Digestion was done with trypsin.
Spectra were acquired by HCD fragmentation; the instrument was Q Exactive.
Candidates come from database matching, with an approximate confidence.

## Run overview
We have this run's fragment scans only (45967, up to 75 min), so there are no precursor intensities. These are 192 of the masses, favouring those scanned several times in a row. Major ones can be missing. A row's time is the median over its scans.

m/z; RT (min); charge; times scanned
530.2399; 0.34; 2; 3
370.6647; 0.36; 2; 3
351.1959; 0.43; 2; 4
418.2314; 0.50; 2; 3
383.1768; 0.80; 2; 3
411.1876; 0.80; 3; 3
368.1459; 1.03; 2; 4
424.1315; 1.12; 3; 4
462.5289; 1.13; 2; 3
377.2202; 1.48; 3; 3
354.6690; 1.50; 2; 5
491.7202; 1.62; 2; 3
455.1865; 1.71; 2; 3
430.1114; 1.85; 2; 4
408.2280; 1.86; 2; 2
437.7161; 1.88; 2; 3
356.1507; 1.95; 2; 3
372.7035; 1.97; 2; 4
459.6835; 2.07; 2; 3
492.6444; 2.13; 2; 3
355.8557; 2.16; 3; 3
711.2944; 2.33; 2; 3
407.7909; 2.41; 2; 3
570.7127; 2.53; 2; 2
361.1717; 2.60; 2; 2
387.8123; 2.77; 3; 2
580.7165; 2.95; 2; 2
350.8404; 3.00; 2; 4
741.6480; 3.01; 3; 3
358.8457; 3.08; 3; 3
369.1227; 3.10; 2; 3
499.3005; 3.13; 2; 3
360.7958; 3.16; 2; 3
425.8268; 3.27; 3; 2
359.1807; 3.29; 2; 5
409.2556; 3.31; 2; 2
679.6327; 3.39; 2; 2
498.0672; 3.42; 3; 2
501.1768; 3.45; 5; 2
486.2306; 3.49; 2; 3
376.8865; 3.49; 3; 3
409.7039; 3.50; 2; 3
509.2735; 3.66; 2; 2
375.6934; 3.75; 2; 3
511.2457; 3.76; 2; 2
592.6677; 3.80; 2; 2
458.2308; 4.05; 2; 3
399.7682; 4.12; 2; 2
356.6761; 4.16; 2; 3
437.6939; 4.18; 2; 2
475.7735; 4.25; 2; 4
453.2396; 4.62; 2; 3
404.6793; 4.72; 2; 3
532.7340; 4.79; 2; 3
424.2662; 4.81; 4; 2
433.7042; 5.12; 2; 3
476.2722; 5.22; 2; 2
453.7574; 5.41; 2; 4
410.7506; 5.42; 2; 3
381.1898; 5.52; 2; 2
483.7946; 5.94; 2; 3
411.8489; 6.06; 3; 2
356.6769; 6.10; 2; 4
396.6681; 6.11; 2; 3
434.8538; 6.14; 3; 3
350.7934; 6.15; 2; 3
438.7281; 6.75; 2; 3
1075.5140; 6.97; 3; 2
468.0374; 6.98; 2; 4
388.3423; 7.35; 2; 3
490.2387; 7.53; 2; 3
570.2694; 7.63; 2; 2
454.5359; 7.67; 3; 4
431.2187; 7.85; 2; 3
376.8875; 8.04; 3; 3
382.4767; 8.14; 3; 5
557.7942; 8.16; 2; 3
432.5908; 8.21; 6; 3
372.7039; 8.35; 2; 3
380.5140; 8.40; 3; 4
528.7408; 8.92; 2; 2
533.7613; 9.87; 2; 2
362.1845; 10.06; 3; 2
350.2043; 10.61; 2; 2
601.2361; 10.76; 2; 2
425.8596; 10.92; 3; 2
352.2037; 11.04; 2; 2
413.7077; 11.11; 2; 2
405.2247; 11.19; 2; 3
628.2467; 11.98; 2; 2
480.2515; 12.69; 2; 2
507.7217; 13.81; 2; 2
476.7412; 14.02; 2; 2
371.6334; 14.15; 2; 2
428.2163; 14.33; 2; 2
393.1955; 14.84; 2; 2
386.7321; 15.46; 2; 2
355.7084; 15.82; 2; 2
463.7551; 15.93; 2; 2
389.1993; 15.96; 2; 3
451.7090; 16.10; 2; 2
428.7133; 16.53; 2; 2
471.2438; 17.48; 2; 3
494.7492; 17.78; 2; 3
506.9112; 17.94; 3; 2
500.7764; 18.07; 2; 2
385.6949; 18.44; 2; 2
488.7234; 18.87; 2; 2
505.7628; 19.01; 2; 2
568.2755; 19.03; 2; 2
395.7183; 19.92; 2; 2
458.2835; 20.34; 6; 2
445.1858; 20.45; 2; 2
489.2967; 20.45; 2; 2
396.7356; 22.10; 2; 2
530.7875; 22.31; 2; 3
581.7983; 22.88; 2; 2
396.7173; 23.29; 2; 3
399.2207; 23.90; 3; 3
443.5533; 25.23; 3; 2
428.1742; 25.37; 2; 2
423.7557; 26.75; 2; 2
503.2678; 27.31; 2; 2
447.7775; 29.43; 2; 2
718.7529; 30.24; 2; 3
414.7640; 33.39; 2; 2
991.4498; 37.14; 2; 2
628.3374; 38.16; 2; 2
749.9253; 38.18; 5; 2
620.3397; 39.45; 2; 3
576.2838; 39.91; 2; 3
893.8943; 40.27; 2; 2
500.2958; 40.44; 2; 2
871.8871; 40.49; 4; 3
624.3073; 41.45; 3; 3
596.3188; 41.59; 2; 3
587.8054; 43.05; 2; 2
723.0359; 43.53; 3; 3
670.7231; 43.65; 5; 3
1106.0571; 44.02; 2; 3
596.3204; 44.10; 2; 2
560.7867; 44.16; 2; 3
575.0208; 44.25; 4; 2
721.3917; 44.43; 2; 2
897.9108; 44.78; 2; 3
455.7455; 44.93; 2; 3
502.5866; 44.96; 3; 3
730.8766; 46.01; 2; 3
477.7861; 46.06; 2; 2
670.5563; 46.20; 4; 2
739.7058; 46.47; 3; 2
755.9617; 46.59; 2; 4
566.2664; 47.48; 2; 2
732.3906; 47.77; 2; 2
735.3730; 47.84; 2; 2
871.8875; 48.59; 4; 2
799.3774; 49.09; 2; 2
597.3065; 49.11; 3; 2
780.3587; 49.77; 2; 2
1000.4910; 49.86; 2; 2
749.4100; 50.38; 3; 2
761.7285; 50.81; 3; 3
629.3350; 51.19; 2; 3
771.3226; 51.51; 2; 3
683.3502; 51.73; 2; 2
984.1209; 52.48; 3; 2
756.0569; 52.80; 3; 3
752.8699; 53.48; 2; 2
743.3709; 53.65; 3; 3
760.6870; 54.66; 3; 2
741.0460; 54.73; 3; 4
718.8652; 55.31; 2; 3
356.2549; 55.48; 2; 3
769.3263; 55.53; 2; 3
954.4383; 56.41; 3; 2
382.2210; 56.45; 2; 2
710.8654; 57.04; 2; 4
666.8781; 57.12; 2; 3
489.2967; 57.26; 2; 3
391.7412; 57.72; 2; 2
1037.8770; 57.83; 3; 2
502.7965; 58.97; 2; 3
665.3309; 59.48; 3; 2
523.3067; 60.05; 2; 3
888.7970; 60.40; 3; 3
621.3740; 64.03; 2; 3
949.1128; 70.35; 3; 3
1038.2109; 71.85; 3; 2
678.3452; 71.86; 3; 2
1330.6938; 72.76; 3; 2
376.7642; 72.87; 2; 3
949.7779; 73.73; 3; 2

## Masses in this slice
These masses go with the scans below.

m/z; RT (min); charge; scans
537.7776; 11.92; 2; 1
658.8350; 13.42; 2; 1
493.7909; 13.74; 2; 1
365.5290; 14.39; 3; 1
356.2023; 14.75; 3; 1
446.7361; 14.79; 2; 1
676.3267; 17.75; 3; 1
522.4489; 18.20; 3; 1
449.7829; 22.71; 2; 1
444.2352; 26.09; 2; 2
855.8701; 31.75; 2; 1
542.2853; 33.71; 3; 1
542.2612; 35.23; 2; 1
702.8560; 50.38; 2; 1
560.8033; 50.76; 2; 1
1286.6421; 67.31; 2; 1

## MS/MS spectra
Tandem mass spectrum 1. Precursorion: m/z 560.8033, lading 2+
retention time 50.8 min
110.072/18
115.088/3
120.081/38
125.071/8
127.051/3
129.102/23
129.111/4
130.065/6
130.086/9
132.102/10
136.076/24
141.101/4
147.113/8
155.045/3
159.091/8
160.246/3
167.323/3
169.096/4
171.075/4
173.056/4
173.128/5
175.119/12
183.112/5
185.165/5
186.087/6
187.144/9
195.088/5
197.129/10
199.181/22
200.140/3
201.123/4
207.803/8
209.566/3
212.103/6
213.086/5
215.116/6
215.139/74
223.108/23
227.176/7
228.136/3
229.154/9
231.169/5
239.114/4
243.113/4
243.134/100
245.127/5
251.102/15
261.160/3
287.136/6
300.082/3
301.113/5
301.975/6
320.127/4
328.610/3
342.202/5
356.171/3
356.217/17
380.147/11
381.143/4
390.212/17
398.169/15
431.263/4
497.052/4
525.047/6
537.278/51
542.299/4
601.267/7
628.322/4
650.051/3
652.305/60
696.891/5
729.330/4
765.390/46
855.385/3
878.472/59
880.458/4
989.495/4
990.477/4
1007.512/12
Peptide call: LELLDFGASR [very high, 99%]
Marked peaks: 120.08 is imm(F); 175.12 is y1; 199.18 is LL-CO internal; 215.14 is a2; 227.18 is LL internal; 243.13 is b2; 245.13 is y2-NH3; 320.13 is DFG internal; 342.20 is LLD internal; 356.22 is b3; 390.21 is y4; 537.28 is y5; 652.31 is y6; 765.39 is y7; 878.47 is y8; 1007.51 is y9

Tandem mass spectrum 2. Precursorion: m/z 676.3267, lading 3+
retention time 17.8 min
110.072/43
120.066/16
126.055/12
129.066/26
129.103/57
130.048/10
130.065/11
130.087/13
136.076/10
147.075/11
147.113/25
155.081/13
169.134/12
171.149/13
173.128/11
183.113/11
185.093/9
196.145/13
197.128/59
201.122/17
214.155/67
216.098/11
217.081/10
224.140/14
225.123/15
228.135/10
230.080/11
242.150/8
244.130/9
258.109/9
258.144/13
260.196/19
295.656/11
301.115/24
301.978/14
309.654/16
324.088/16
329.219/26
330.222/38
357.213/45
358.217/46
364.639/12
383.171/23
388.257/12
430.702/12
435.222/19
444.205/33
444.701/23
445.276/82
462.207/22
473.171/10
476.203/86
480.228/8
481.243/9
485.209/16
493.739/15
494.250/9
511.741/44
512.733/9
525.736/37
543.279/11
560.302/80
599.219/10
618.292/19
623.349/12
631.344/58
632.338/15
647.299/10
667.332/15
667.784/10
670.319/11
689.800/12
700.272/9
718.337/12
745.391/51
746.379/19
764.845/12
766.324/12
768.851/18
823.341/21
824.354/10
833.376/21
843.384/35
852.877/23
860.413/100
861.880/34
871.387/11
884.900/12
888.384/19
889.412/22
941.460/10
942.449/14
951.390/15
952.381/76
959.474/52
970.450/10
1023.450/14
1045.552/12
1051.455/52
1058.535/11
Peptide call: QIEQHM[+15.9949]GEVVDNAN[+0.9840]GQLK [very high, 99%]
Marked peaks: 110.07 is imm(H); 129.10 is y1-H2O; 130.09 is y1-NH3; 147.11 is y1; 214.16 is a2; 224.14 is b2-H2O; 225.12 is b2-NH3; 242.15 is b2; 258.11 is EQ internal; 260.20 is y2; 301.12 is DNA internal; 309.65 is b5-H2O^2; 383.17 is b6-H2O^2; 388.26 is y3; 430.70 is y8^2; 445.28 is y4; 476.20 is b8-H2O^2; 481.24 is b4-H2O; 485.21 is b8^2; 525.74 is b9-H2O^2; 543.28 is y5-NH3; 560.30 is y5; 618.29 is b5-H2O; 631.34 is y6; 670.32 is parent-H2O^3; 689.80 is b12-H2O^2; 745.39 is y7; 764.85 is y14^2; 766.32 is b6-NH3; 823.34 is b7-NH3; 843.38 is y8-NH3; 860.41 is y8; 884.90 is y16-NH3^2; 941.46 is y9-H2O; 942.45 is y9-NH3; 951.39 is b8-H2O; 952.38 is b8-NH3; 959.47 is y9; 1051.46 is b9-NH3; 1058.54 is y10

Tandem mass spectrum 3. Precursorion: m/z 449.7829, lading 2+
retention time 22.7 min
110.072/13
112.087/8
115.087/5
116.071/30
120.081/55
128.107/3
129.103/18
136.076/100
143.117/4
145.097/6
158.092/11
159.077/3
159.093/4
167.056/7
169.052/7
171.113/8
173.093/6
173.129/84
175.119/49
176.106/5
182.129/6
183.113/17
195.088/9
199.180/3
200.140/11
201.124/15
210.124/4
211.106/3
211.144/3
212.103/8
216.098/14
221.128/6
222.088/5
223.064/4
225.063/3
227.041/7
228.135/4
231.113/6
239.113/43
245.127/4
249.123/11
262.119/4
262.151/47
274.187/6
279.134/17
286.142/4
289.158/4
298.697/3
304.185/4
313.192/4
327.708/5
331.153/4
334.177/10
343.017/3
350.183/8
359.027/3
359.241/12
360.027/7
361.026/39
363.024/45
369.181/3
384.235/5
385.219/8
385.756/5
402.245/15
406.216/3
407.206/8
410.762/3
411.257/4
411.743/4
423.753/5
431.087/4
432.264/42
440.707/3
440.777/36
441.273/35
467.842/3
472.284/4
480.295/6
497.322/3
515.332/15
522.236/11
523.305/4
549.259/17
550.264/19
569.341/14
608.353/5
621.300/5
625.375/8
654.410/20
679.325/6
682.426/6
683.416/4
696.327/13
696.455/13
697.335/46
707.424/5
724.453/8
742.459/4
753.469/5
Peptide call: NIRLINR [very low, 30%]; alternatively NLRLINR [very low, 30%]
Leucine and isoleucine cannot be told apart here.
Marked peaks (best match): 112.09 is imm(R-NH3); 158.09 is y1-NH3; 175.12 is y1; 200.14 is a2; 210.12 is b2-H2O; 211.11 is b2-NH3; 228.14 is b2; 289.16 is y2; 327.71 is y5-NH3^2; 384.24 is b3; 385.22 is y3-NH3; 402.25 is y3; 440.78 is parent-H2O^2; 441.27 is parent-NH3^2; 480.30 is b4-NH3; 497.32 is b4; 515.33 is y4; 654.41 is y5-NH3; 696.46 is a6; 707.42 is b6-NH3; 724.45 is b6

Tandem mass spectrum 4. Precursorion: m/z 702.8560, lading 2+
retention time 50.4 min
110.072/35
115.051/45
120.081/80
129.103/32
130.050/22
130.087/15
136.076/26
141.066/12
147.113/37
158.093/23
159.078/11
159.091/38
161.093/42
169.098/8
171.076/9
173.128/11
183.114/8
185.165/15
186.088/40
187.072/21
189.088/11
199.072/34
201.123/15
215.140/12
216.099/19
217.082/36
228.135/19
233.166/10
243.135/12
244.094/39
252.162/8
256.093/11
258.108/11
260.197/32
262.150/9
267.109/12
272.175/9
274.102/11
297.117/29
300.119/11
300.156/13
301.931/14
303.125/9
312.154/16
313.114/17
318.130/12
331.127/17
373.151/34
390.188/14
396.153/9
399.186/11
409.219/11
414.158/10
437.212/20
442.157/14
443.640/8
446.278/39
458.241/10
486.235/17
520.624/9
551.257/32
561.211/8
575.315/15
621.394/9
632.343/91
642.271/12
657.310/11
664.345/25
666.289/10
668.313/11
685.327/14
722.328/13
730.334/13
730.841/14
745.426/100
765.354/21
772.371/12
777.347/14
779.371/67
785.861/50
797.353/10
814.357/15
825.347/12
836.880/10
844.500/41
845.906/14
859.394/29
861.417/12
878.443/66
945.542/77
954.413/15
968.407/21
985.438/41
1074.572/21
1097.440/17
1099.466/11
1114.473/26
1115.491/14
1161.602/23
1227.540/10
Peptide call: GGESETVIGEWLK [very high, 99%]
Marked peaks: 115.05 is b2; 129.10 is y1-H2O; 130.09 is y1-NH3; 147.11 is y1; 159.09 is imm(W); 216.10 is a3; 244.09 is b3; 256.09 is GES-H2O internal; 260.20 is y2; 274.10 is GES internal; 300.12 is SET-H2O internal; 300.16 is IGE internal; 313.11 is b4-H2O; 318.13 is SET internal; 331.13 is b4; 373.15 is GEW internal; 442.16 is b5-H2O; 446.28 is y3; 486.24 is IGEW internal; 561.21 is b6; 575.32 is y4; 632.34 is y5; 642.27 is b7-H2O; 745.43 is y6; 844.50 is y7; 945.54 is y8; 1074.57 is y9; 1161.60 is y10

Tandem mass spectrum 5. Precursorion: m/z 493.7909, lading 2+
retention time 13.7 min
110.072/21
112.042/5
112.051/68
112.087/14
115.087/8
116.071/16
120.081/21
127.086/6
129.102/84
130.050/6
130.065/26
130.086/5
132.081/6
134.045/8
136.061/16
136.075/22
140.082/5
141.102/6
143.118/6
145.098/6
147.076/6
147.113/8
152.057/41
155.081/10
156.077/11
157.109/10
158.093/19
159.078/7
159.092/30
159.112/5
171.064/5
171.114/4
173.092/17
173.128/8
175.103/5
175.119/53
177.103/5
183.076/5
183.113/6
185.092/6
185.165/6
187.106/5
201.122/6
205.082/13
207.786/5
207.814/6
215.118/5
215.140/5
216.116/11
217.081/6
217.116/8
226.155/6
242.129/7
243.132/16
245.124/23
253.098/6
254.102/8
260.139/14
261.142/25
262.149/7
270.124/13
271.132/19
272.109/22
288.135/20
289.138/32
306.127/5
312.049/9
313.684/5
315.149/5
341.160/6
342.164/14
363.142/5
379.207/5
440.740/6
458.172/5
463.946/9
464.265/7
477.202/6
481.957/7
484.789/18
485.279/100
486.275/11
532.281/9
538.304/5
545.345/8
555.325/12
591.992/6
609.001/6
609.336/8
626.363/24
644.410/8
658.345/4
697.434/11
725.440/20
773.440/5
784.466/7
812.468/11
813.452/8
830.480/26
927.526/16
Peptide call: RGEVLAVSR [very high, 99%]
Marked peaks: 112.09 is imm(R-NH3); 157.11 is y1-H2O; 158.09 is y1-NH3; 175.12 is y1; 245.12 is y2-NH3; 262.15 is y2; 313.68 is b6^2; 484.79 is parent-H2O^2; 485.28 is parent-NH3^2; 538.30 is b5-NH3; 545.35 is y5; 555.33 is b5; 609.34 is b6-NH3; 626.36 is b6; 644.41 is y6; 697.43 is a7; 725.44 is b7; 773.44 is y7; 784.47 is a8; 812.47 is b8; 813.45 is y8-NH3; 830.48 is y8

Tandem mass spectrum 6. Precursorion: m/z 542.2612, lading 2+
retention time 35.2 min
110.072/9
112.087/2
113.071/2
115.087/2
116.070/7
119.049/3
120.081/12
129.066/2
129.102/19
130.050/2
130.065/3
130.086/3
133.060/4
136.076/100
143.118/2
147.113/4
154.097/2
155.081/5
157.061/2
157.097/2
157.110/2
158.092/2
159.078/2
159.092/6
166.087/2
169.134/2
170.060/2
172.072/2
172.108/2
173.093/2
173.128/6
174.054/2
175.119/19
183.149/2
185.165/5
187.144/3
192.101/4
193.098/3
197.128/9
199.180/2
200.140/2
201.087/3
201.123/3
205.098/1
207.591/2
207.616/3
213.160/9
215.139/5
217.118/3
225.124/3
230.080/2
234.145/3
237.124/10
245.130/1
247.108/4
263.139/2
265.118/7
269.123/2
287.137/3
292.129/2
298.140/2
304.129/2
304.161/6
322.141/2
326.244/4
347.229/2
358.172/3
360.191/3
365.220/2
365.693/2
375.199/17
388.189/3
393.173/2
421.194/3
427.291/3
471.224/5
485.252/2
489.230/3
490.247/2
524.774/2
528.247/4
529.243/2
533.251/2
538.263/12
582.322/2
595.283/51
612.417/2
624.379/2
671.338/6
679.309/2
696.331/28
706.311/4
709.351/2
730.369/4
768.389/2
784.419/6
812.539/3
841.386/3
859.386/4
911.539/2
Peptide call: [-17.0265]-QLYTGYAER [very high, 99%]
Marked peaks: 112.09 is imm(R-NH3); 136.08 is imm(Y); 157.11 is y1-H2O; 158.09 is y1-NH3; 159.08 is TG internal; 173.09 is AE-CO internal; 175.12 is y1; 197.13 is a2; 201.09 is AE internal; 225.12 is b2; 237.12 is YT-CO internal; 247.11 is YT-H2O internal; 265.12 is YT internal; 287.14 is y2-NH3; 292.13 is GYA internal; 298.14 is y5^2; 304.13 is YTG-H2O internal; 304.16 is y2; 322.14 is YTG internal; 358.17 is y3-NH3; 360.19 is a3; 375.20 is y3; 388.19 is b3; 421.19 is y7-H2O^2; 471.22 is b4-H2O; 489.23 is b4; 528.25 is b5-H2O; 533.25 is parent-H2O^2; 538.26 is y4; 595.28 is y5; 679.31 is y6-NH3; 696.33 is y6; 841.39 is y7-H2O; 859.39 is y7

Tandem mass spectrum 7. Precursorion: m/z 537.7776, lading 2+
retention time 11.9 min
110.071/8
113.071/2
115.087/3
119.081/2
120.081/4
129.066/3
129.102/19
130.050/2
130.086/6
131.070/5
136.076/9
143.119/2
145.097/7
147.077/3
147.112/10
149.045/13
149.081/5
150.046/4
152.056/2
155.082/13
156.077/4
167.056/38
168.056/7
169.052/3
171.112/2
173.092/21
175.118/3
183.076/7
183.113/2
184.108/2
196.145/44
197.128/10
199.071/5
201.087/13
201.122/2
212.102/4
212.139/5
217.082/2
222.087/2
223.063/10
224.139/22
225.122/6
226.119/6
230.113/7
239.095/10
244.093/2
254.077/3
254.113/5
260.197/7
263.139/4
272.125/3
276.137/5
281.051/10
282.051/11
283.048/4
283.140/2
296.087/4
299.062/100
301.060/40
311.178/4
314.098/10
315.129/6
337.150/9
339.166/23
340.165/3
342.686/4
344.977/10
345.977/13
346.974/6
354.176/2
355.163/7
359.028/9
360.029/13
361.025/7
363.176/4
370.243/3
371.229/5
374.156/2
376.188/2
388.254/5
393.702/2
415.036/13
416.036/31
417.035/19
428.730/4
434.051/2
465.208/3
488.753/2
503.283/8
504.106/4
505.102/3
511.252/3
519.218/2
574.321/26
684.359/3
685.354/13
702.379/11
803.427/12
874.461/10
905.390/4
Peptide call: EAATQADQLK [very high, 99%]
Marked peaks: 129.10 is y1-H2O; 130.09 is y1-NH3; 147.11 is y1; 173.09 is a2; 183.08 is b2-H2O; 201.09 is b2; 254.11 is b3-H2O; 260.20 is y2; 272.13 is b3; 315.13 is QAD internal; 342.69 is y6-H2O^2; 355.16 is b4-H2O; 370.24 is y3-H2O; 371.23 is y3-NH3; 388.25 is y3; 393.70 is y7-NH3^2; 428.73 is y8-H2O^2; 503.28 is y4; 574.32 is y5; 684.36 is y6-H2O; 685.35 is y6-NH3; 702.38 is y6; 803.43 is y7; 874.46 is y8

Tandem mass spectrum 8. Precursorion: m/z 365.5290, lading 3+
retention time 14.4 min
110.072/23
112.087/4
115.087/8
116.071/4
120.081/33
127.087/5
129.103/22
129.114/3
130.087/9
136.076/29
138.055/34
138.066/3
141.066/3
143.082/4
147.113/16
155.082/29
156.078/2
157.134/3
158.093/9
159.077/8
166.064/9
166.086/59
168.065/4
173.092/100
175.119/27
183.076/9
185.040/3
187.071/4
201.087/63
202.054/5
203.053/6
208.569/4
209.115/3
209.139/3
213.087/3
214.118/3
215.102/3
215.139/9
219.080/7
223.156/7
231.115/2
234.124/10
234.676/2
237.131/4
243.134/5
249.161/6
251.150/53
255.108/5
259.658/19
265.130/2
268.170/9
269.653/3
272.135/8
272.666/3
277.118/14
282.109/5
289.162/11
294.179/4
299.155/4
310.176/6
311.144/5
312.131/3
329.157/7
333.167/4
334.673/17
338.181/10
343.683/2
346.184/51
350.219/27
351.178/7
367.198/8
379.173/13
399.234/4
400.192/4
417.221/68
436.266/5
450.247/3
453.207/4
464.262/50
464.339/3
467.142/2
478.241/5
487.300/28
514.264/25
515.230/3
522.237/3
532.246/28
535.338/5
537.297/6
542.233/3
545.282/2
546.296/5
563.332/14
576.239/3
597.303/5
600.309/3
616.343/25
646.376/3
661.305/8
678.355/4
Peptide call: LHVNVDAGNR [very high, 99%]
Marked peaks: 110.07 is imm(H); 112.09 is imm(R-NH3); 129.11 is imm(R); 158.09 is y1-NH3; 175.12 is y1; 209.12 is y4^2; 223.16 is a2; 251.15 is b2; 272.14 is y2-NH3; 289.16 is y2; 329.16 is y3-NH3; 346.18 is y3; 350.22 is b3; 351.18 is HVN internal; 400.19 is y4-NH3; 417.22 is y4; 436.27 is a4; 450.25 is HVNV internal; 464.26 is b4; 532.25 is y5; 535.34 is a5; 563.33 is b5; 678.36 is b6

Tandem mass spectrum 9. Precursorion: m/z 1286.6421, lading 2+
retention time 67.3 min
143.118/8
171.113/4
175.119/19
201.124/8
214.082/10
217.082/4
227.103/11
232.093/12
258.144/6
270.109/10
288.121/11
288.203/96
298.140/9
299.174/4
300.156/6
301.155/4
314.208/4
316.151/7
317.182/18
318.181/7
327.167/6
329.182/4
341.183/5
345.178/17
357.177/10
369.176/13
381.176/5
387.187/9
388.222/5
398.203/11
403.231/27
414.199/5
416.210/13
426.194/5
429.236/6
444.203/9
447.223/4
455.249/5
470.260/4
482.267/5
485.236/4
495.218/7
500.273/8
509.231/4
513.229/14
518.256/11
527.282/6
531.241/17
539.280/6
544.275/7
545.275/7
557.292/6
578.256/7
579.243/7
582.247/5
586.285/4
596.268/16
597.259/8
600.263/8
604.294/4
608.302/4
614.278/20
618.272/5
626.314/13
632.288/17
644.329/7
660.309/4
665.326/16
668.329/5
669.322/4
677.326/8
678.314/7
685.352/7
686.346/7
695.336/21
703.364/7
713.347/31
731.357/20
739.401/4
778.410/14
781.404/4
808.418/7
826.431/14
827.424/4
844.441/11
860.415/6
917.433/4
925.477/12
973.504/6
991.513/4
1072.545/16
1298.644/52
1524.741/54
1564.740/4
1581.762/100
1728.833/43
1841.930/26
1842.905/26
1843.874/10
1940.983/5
Peptide call: SSGIADTVLFGPEPEFFLFDDIR [very high, 99%]
Marked peaks: 143.12 is GI-CO internal; 171.11 is GI internal; 175.12 is y1; 201.12 is TV internal; 214.08 is b3-H2O; 217.08 is DT internal; 227.10 is PE internal; 232.09 is b3; 258.14 is SGI internal; 270.11 is ADT-H2O internal; 288.12 is ADT internal; 288.20 is y2; 298.14 is DTV-H2O internal; 300.16 is IAD internal; 314.21 is TVL internal; 316.15 is DTV internal; 317.18 is a4; 318.18 is LFG internal; 327.17 is b4-H2O; 329.18 is SGIA internal; 345.18 is b4; 357.18 is GIAD internal; 381.18 is GPEP internal; 387.19 is ADTV internal; 388.22 is a5; 398.20 is b5-H2O; 403.23 is y3; 416.21 is b5; 429.24 is DTVL internal; 513.23 is b6-H2O; 518.26 is y4; 531.24 is b6; 600.26 is PEPEF internal; 604.29 is a7; 614.28 is b7-H2O; 632.29 is b7; 665.33 is y5; 703.36 is a8; 713.35 is b8-H2O; 731.36 is b8; 778.41 is y6; 826.43 is b9-H2O; 844.44 is b9; 925.48 is y7; 973.50 is b10-H2O; 991.51 is b10; 1072.55 is y8; 1298.64 is y10; 1524.74 is y12; 1564.74 is y13-NH3; 1581.76 is y13; 1728.83 is y14; 1940.98 is y16

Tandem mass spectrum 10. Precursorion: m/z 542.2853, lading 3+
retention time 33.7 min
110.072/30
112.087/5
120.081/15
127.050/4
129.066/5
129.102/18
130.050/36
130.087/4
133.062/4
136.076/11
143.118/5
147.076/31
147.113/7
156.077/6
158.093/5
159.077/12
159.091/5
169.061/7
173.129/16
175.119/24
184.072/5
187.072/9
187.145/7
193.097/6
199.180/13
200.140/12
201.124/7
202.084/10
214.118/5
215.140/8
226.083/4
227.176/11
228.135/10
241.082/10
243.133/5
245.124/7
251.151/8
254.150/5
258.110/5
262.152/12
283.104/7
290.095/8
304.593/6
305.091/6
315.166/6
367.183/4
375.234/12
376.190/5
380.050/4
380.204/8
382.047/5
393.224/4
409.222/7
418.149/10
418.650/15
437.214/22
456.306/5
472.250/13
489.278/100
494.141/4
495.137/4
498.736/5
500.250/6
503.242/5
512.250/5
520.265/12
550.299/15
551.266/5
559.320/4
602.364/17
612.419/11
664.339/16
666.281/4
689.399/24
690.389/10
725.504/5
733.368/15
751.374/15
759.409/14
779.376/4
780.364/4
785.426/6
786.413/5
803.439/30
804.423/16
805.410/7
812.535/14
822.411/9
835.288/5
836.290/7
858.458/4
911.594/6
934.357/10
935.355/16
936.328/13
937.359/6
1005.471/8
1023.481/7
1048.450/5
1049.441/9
Peptide call: DALHLNSANSINISR [very high, 99%]
Marked peaks: 110.07 is imm(H); 112.09 is imm(R-NH3); 158.09 is y1-NH3; 159.08 is a2; 169.06 is b2-H2O; 173.13 is SI-CO internal; 175.12 is y1; 184.07 is NS-H2O internal; 187.07 is b2; 200.14 is LN-CO internal; 201.12 is SI internal; 202.08 is NS internal; 228.14 is LN internal; 245.12 is y2-NH3; 251.15 is LH internal; 262.15 is y2; 315.17 is LNS internal; 367.18 is b7-H2O^2; 375.23 is y3; 376.19 is b7^2; 409.22 is a4; 437.21 is b4; 472.25 is y4-NH3; 489.28 is y4; 503.24 is b10-H2O^2; 512.25 is b10^2; 550.30 is b5; 602.36 is y5; 664.34 is b6; 689.40 is y6; 733.37 is b7-H2O; 751.37 is b7; 785.43 is y7-H2O; 786.41 is y7-NH3; 803.44 is y7; 822.41 is b8; 1005.47 is b10-H2O; 1023.48 is b10

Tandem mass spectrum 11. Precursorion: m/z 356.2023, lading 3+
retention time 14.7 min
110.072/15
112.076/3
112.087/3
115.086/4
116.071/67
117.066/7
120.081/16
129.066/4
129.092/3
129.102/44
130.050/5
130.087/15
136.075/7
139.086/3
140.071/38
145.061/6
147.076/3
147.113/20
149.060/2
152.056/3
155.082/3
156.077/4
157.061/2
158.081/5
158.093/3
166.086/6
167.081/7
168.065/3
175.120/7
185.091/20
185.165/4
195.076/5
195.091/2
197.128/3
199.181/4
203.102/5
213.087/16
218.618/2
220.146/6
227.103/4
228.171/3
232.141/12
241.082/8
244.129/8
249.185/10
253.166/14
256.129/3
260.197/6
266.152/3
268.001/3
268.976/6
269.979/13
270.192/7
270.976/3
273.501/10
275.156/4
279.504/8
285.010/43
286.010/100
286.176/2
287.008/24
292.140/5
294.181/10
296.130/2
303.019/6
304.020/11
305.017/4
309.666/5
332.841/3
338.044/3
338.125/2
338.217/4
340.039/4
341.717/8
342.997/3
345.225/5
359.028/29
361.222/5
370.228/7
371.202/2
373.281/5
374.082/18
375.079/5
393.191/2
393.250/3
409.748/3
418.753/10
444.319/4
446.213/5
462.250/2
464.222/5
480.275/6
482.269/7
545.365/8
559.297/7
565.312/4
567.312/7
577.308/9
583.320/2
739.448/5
Peptide call: ETPGHTALLK [high, 90%]
Marked peaks: 110.07 is imm(H); 129.10 is y1-H2O; 130.09 is y1-NH3; 147.11 is y1; 203.10 is a2; 213.09 is b2-H2O; 260.20 is y2; 279.50 is y8^3; 341.72 is y6^2; 361.22 is y7-H2O^2; 370.23 is y7^2; 373.28 is y3; 409.75 is y8-H2O^2; 418.75 is y8^2; 444.32 is y4; 545.37 is y5; 739.45 is y7

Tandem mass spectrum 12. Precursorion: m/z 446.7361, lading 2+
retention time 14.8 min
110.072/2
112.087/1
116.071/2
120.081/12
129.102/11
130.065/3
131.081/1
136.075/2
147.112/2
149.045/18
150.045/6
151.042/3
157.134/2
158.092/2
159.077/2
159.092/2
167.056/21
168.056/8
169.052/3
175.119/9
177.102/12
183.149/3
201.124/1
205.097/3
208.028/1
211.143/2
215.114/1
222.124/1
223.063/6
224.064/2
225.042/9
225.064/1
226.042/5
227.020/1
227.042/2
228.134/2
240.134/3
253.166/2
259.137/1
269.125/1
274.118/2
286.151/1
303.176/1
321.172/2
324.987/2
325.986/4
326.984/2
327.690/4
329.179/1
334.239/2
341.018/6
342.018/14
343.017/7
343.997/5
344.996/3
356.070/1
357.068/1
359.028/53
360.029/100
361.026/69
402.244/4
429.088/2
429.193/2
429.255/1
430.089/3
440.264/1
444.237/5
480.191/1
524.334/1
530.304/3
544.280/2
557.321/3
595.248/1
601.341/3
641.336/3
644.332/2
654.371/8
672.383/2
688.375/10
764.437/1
Peptide call: GFSAQVQR [high, 90%]
Marked peaks: 112.09 is imm(R-NH3); 120.08 is imm(F); 158.09 is y1-NH3; 175.12 is y1; 177.10 is a2; 205.10 is b2; 274.12 is b3-H2O; 286.15 is y2-NH3; 303.18 is y2; 402.24 is y3; 530.30 is y4; 601.34 is y5; 688.38 is y6

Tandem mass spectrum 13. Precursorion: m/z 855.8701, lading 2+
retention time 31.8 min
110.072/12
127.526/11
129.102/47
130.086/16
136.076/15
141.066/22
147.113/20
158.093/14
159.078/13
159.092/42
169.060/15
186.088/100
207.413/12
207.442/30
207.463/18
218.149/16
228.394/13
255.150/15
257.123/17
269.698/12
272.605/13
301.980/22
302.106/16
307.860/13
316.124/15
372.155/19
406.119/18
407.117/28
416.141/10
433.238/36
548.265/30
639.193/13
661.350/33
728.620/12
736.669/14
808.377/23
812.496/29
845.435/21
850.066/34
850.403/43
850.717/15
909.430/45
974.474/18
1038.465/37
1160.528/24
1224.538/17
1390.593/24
Peptide call: ANADDWETM[+15.9949]IDTNAK [very high, 99%]
Marked peaks: 129.10 is y1-H2O; 130.09 is y1-NH3; 147.11 is y1; 158.09 is a2; 159.09 is imm(W); 169.06 is b2-NH3; 186.09 is b2; 218.15 is y2; 257.12 is b3; 372.16 is b4; 416.14 is NADD internal; 433.24 is y4; 548.27 is y5; 661.35 is y6; 808.38 is y7; 845.44 is y8-CH4SO; 909.43 is y8; 974.47 is y9-CH4SO; 1038.47 is y9; 1224.54 is y10

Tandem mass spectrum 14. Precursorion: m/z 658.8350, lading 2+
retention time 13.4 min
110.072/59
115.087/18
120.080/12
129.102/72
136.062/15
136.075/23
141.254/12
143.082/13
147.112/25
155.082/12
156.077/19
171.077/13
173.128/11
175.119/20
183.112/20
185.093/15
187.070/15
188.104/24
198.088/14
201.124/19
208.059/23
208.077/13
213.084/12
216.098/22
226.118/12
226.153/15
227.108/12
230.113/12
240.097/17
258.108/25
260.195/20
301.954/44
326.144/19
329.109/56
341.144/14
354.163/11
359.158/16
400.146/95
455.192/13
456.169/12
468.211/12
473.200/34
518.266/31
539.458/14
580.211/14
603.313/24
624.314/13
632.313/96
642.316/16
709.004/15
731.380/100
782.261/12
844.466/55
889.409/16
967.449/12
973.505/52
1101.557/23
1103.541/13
Peptide call: NTQEIVNGGGTAR [very high, 99%]
Marked peaks: 175.12 is y1; 188.10 is a2; 198.09 is b2-H2O; 216.10 is b2; 230.11 is GTA internal; 326.14 is b3-H2O; 341.14 is TQE-H2O internal; 359.16 is TQE internal; 455.19 is b4-H2O; 456.17 is b4-NH3; 473.20 is b4; 518.27 is y6; 632.31 is y7; 731.38 is y8; 844.47 is y9; 973.51 is y10; 1101.56 is y11

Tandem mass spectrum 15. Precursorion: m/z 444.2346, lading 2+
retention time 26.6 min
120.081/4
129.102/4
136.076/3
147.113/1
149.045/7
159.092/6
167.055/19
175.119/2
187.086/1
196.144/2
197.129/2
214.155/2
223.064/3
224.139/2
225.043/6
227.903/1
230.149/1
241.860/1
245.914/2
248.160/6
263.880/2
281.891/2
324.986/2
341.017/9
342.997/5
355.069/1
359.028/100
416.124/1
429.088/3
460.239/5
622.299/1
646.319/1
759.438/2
Peptide call: QLWPDTK [high, 90%]
Marked peaks: 129.10 is y1-H2O; 147.11 is y1; 159.09 is imm(W); 214.16 is a2; 224.14 is b2-H2O; 230.15 is y2-H2O; 248.16 is y2; 460.24 is y4; 622.30 is b5-H2O; 646.32 is y5

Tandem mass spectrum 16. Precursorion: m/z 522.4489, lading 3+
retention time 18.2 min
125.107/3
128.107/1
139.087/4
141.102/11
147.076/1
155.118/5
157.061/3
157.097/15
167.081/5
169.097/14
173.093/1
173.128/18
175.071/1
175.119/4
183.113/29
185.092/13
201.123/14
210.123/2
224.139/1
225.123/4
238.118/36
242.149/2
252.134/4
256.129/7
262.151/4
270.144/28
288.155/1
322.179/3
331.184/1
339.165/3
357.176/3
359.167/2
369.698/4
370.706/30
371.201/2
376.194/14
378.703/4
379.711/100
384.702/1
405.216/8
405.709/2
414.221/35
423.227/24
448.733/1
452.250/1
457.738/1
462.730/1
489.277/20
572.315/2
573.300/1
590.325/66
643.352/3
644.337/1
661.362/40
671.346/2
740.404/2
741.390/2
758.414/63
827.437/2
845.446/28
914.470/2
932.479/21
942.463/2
Peptide call: no confident match
Seems to contain ions of: LSSPATLNSR/2 at m/z 523.29, with 175.12 is y1; 201.12 is b2; 262.15 is y2; 288.16 is b3; 376.19 is y3; 489.28 is y4; 590.33 is y5; 661.36 is y6; 758.41 is y7; 845.45 is y8; 932.48 is y9

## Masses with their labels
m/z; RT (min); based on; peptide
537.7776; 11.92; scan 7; EAATQADQLK
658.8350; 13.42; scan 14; NTQEIVNGGGTAR
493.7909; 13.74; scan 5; RGEVLAVSR
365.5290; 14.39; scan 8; LHVNVDAGNR
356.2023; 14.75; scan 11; ETPGHTALLK
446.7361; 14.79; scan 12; GFSAQVQR
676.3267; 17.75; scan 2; QIEQHM[+15.9949]GEVVDNAN[+0.9840]GQLK
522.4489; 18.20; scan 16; no label
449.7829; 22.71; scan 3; NIRLINR (only a guess)
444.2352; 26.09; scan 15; QLWPDTK
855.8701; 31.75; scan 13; ANADDWETM[+15.9949]IDTNAK
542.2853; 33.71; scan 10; DALHLNSANSINISR
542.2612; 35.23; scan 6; [-17.0265]-QLYTGYAER
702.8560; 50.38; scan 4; GGESETVIGEWLK
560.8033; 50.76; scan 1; LELLDFGASR
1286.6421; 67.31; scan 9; SSGIADTVLFGPEPEFFLFDDIR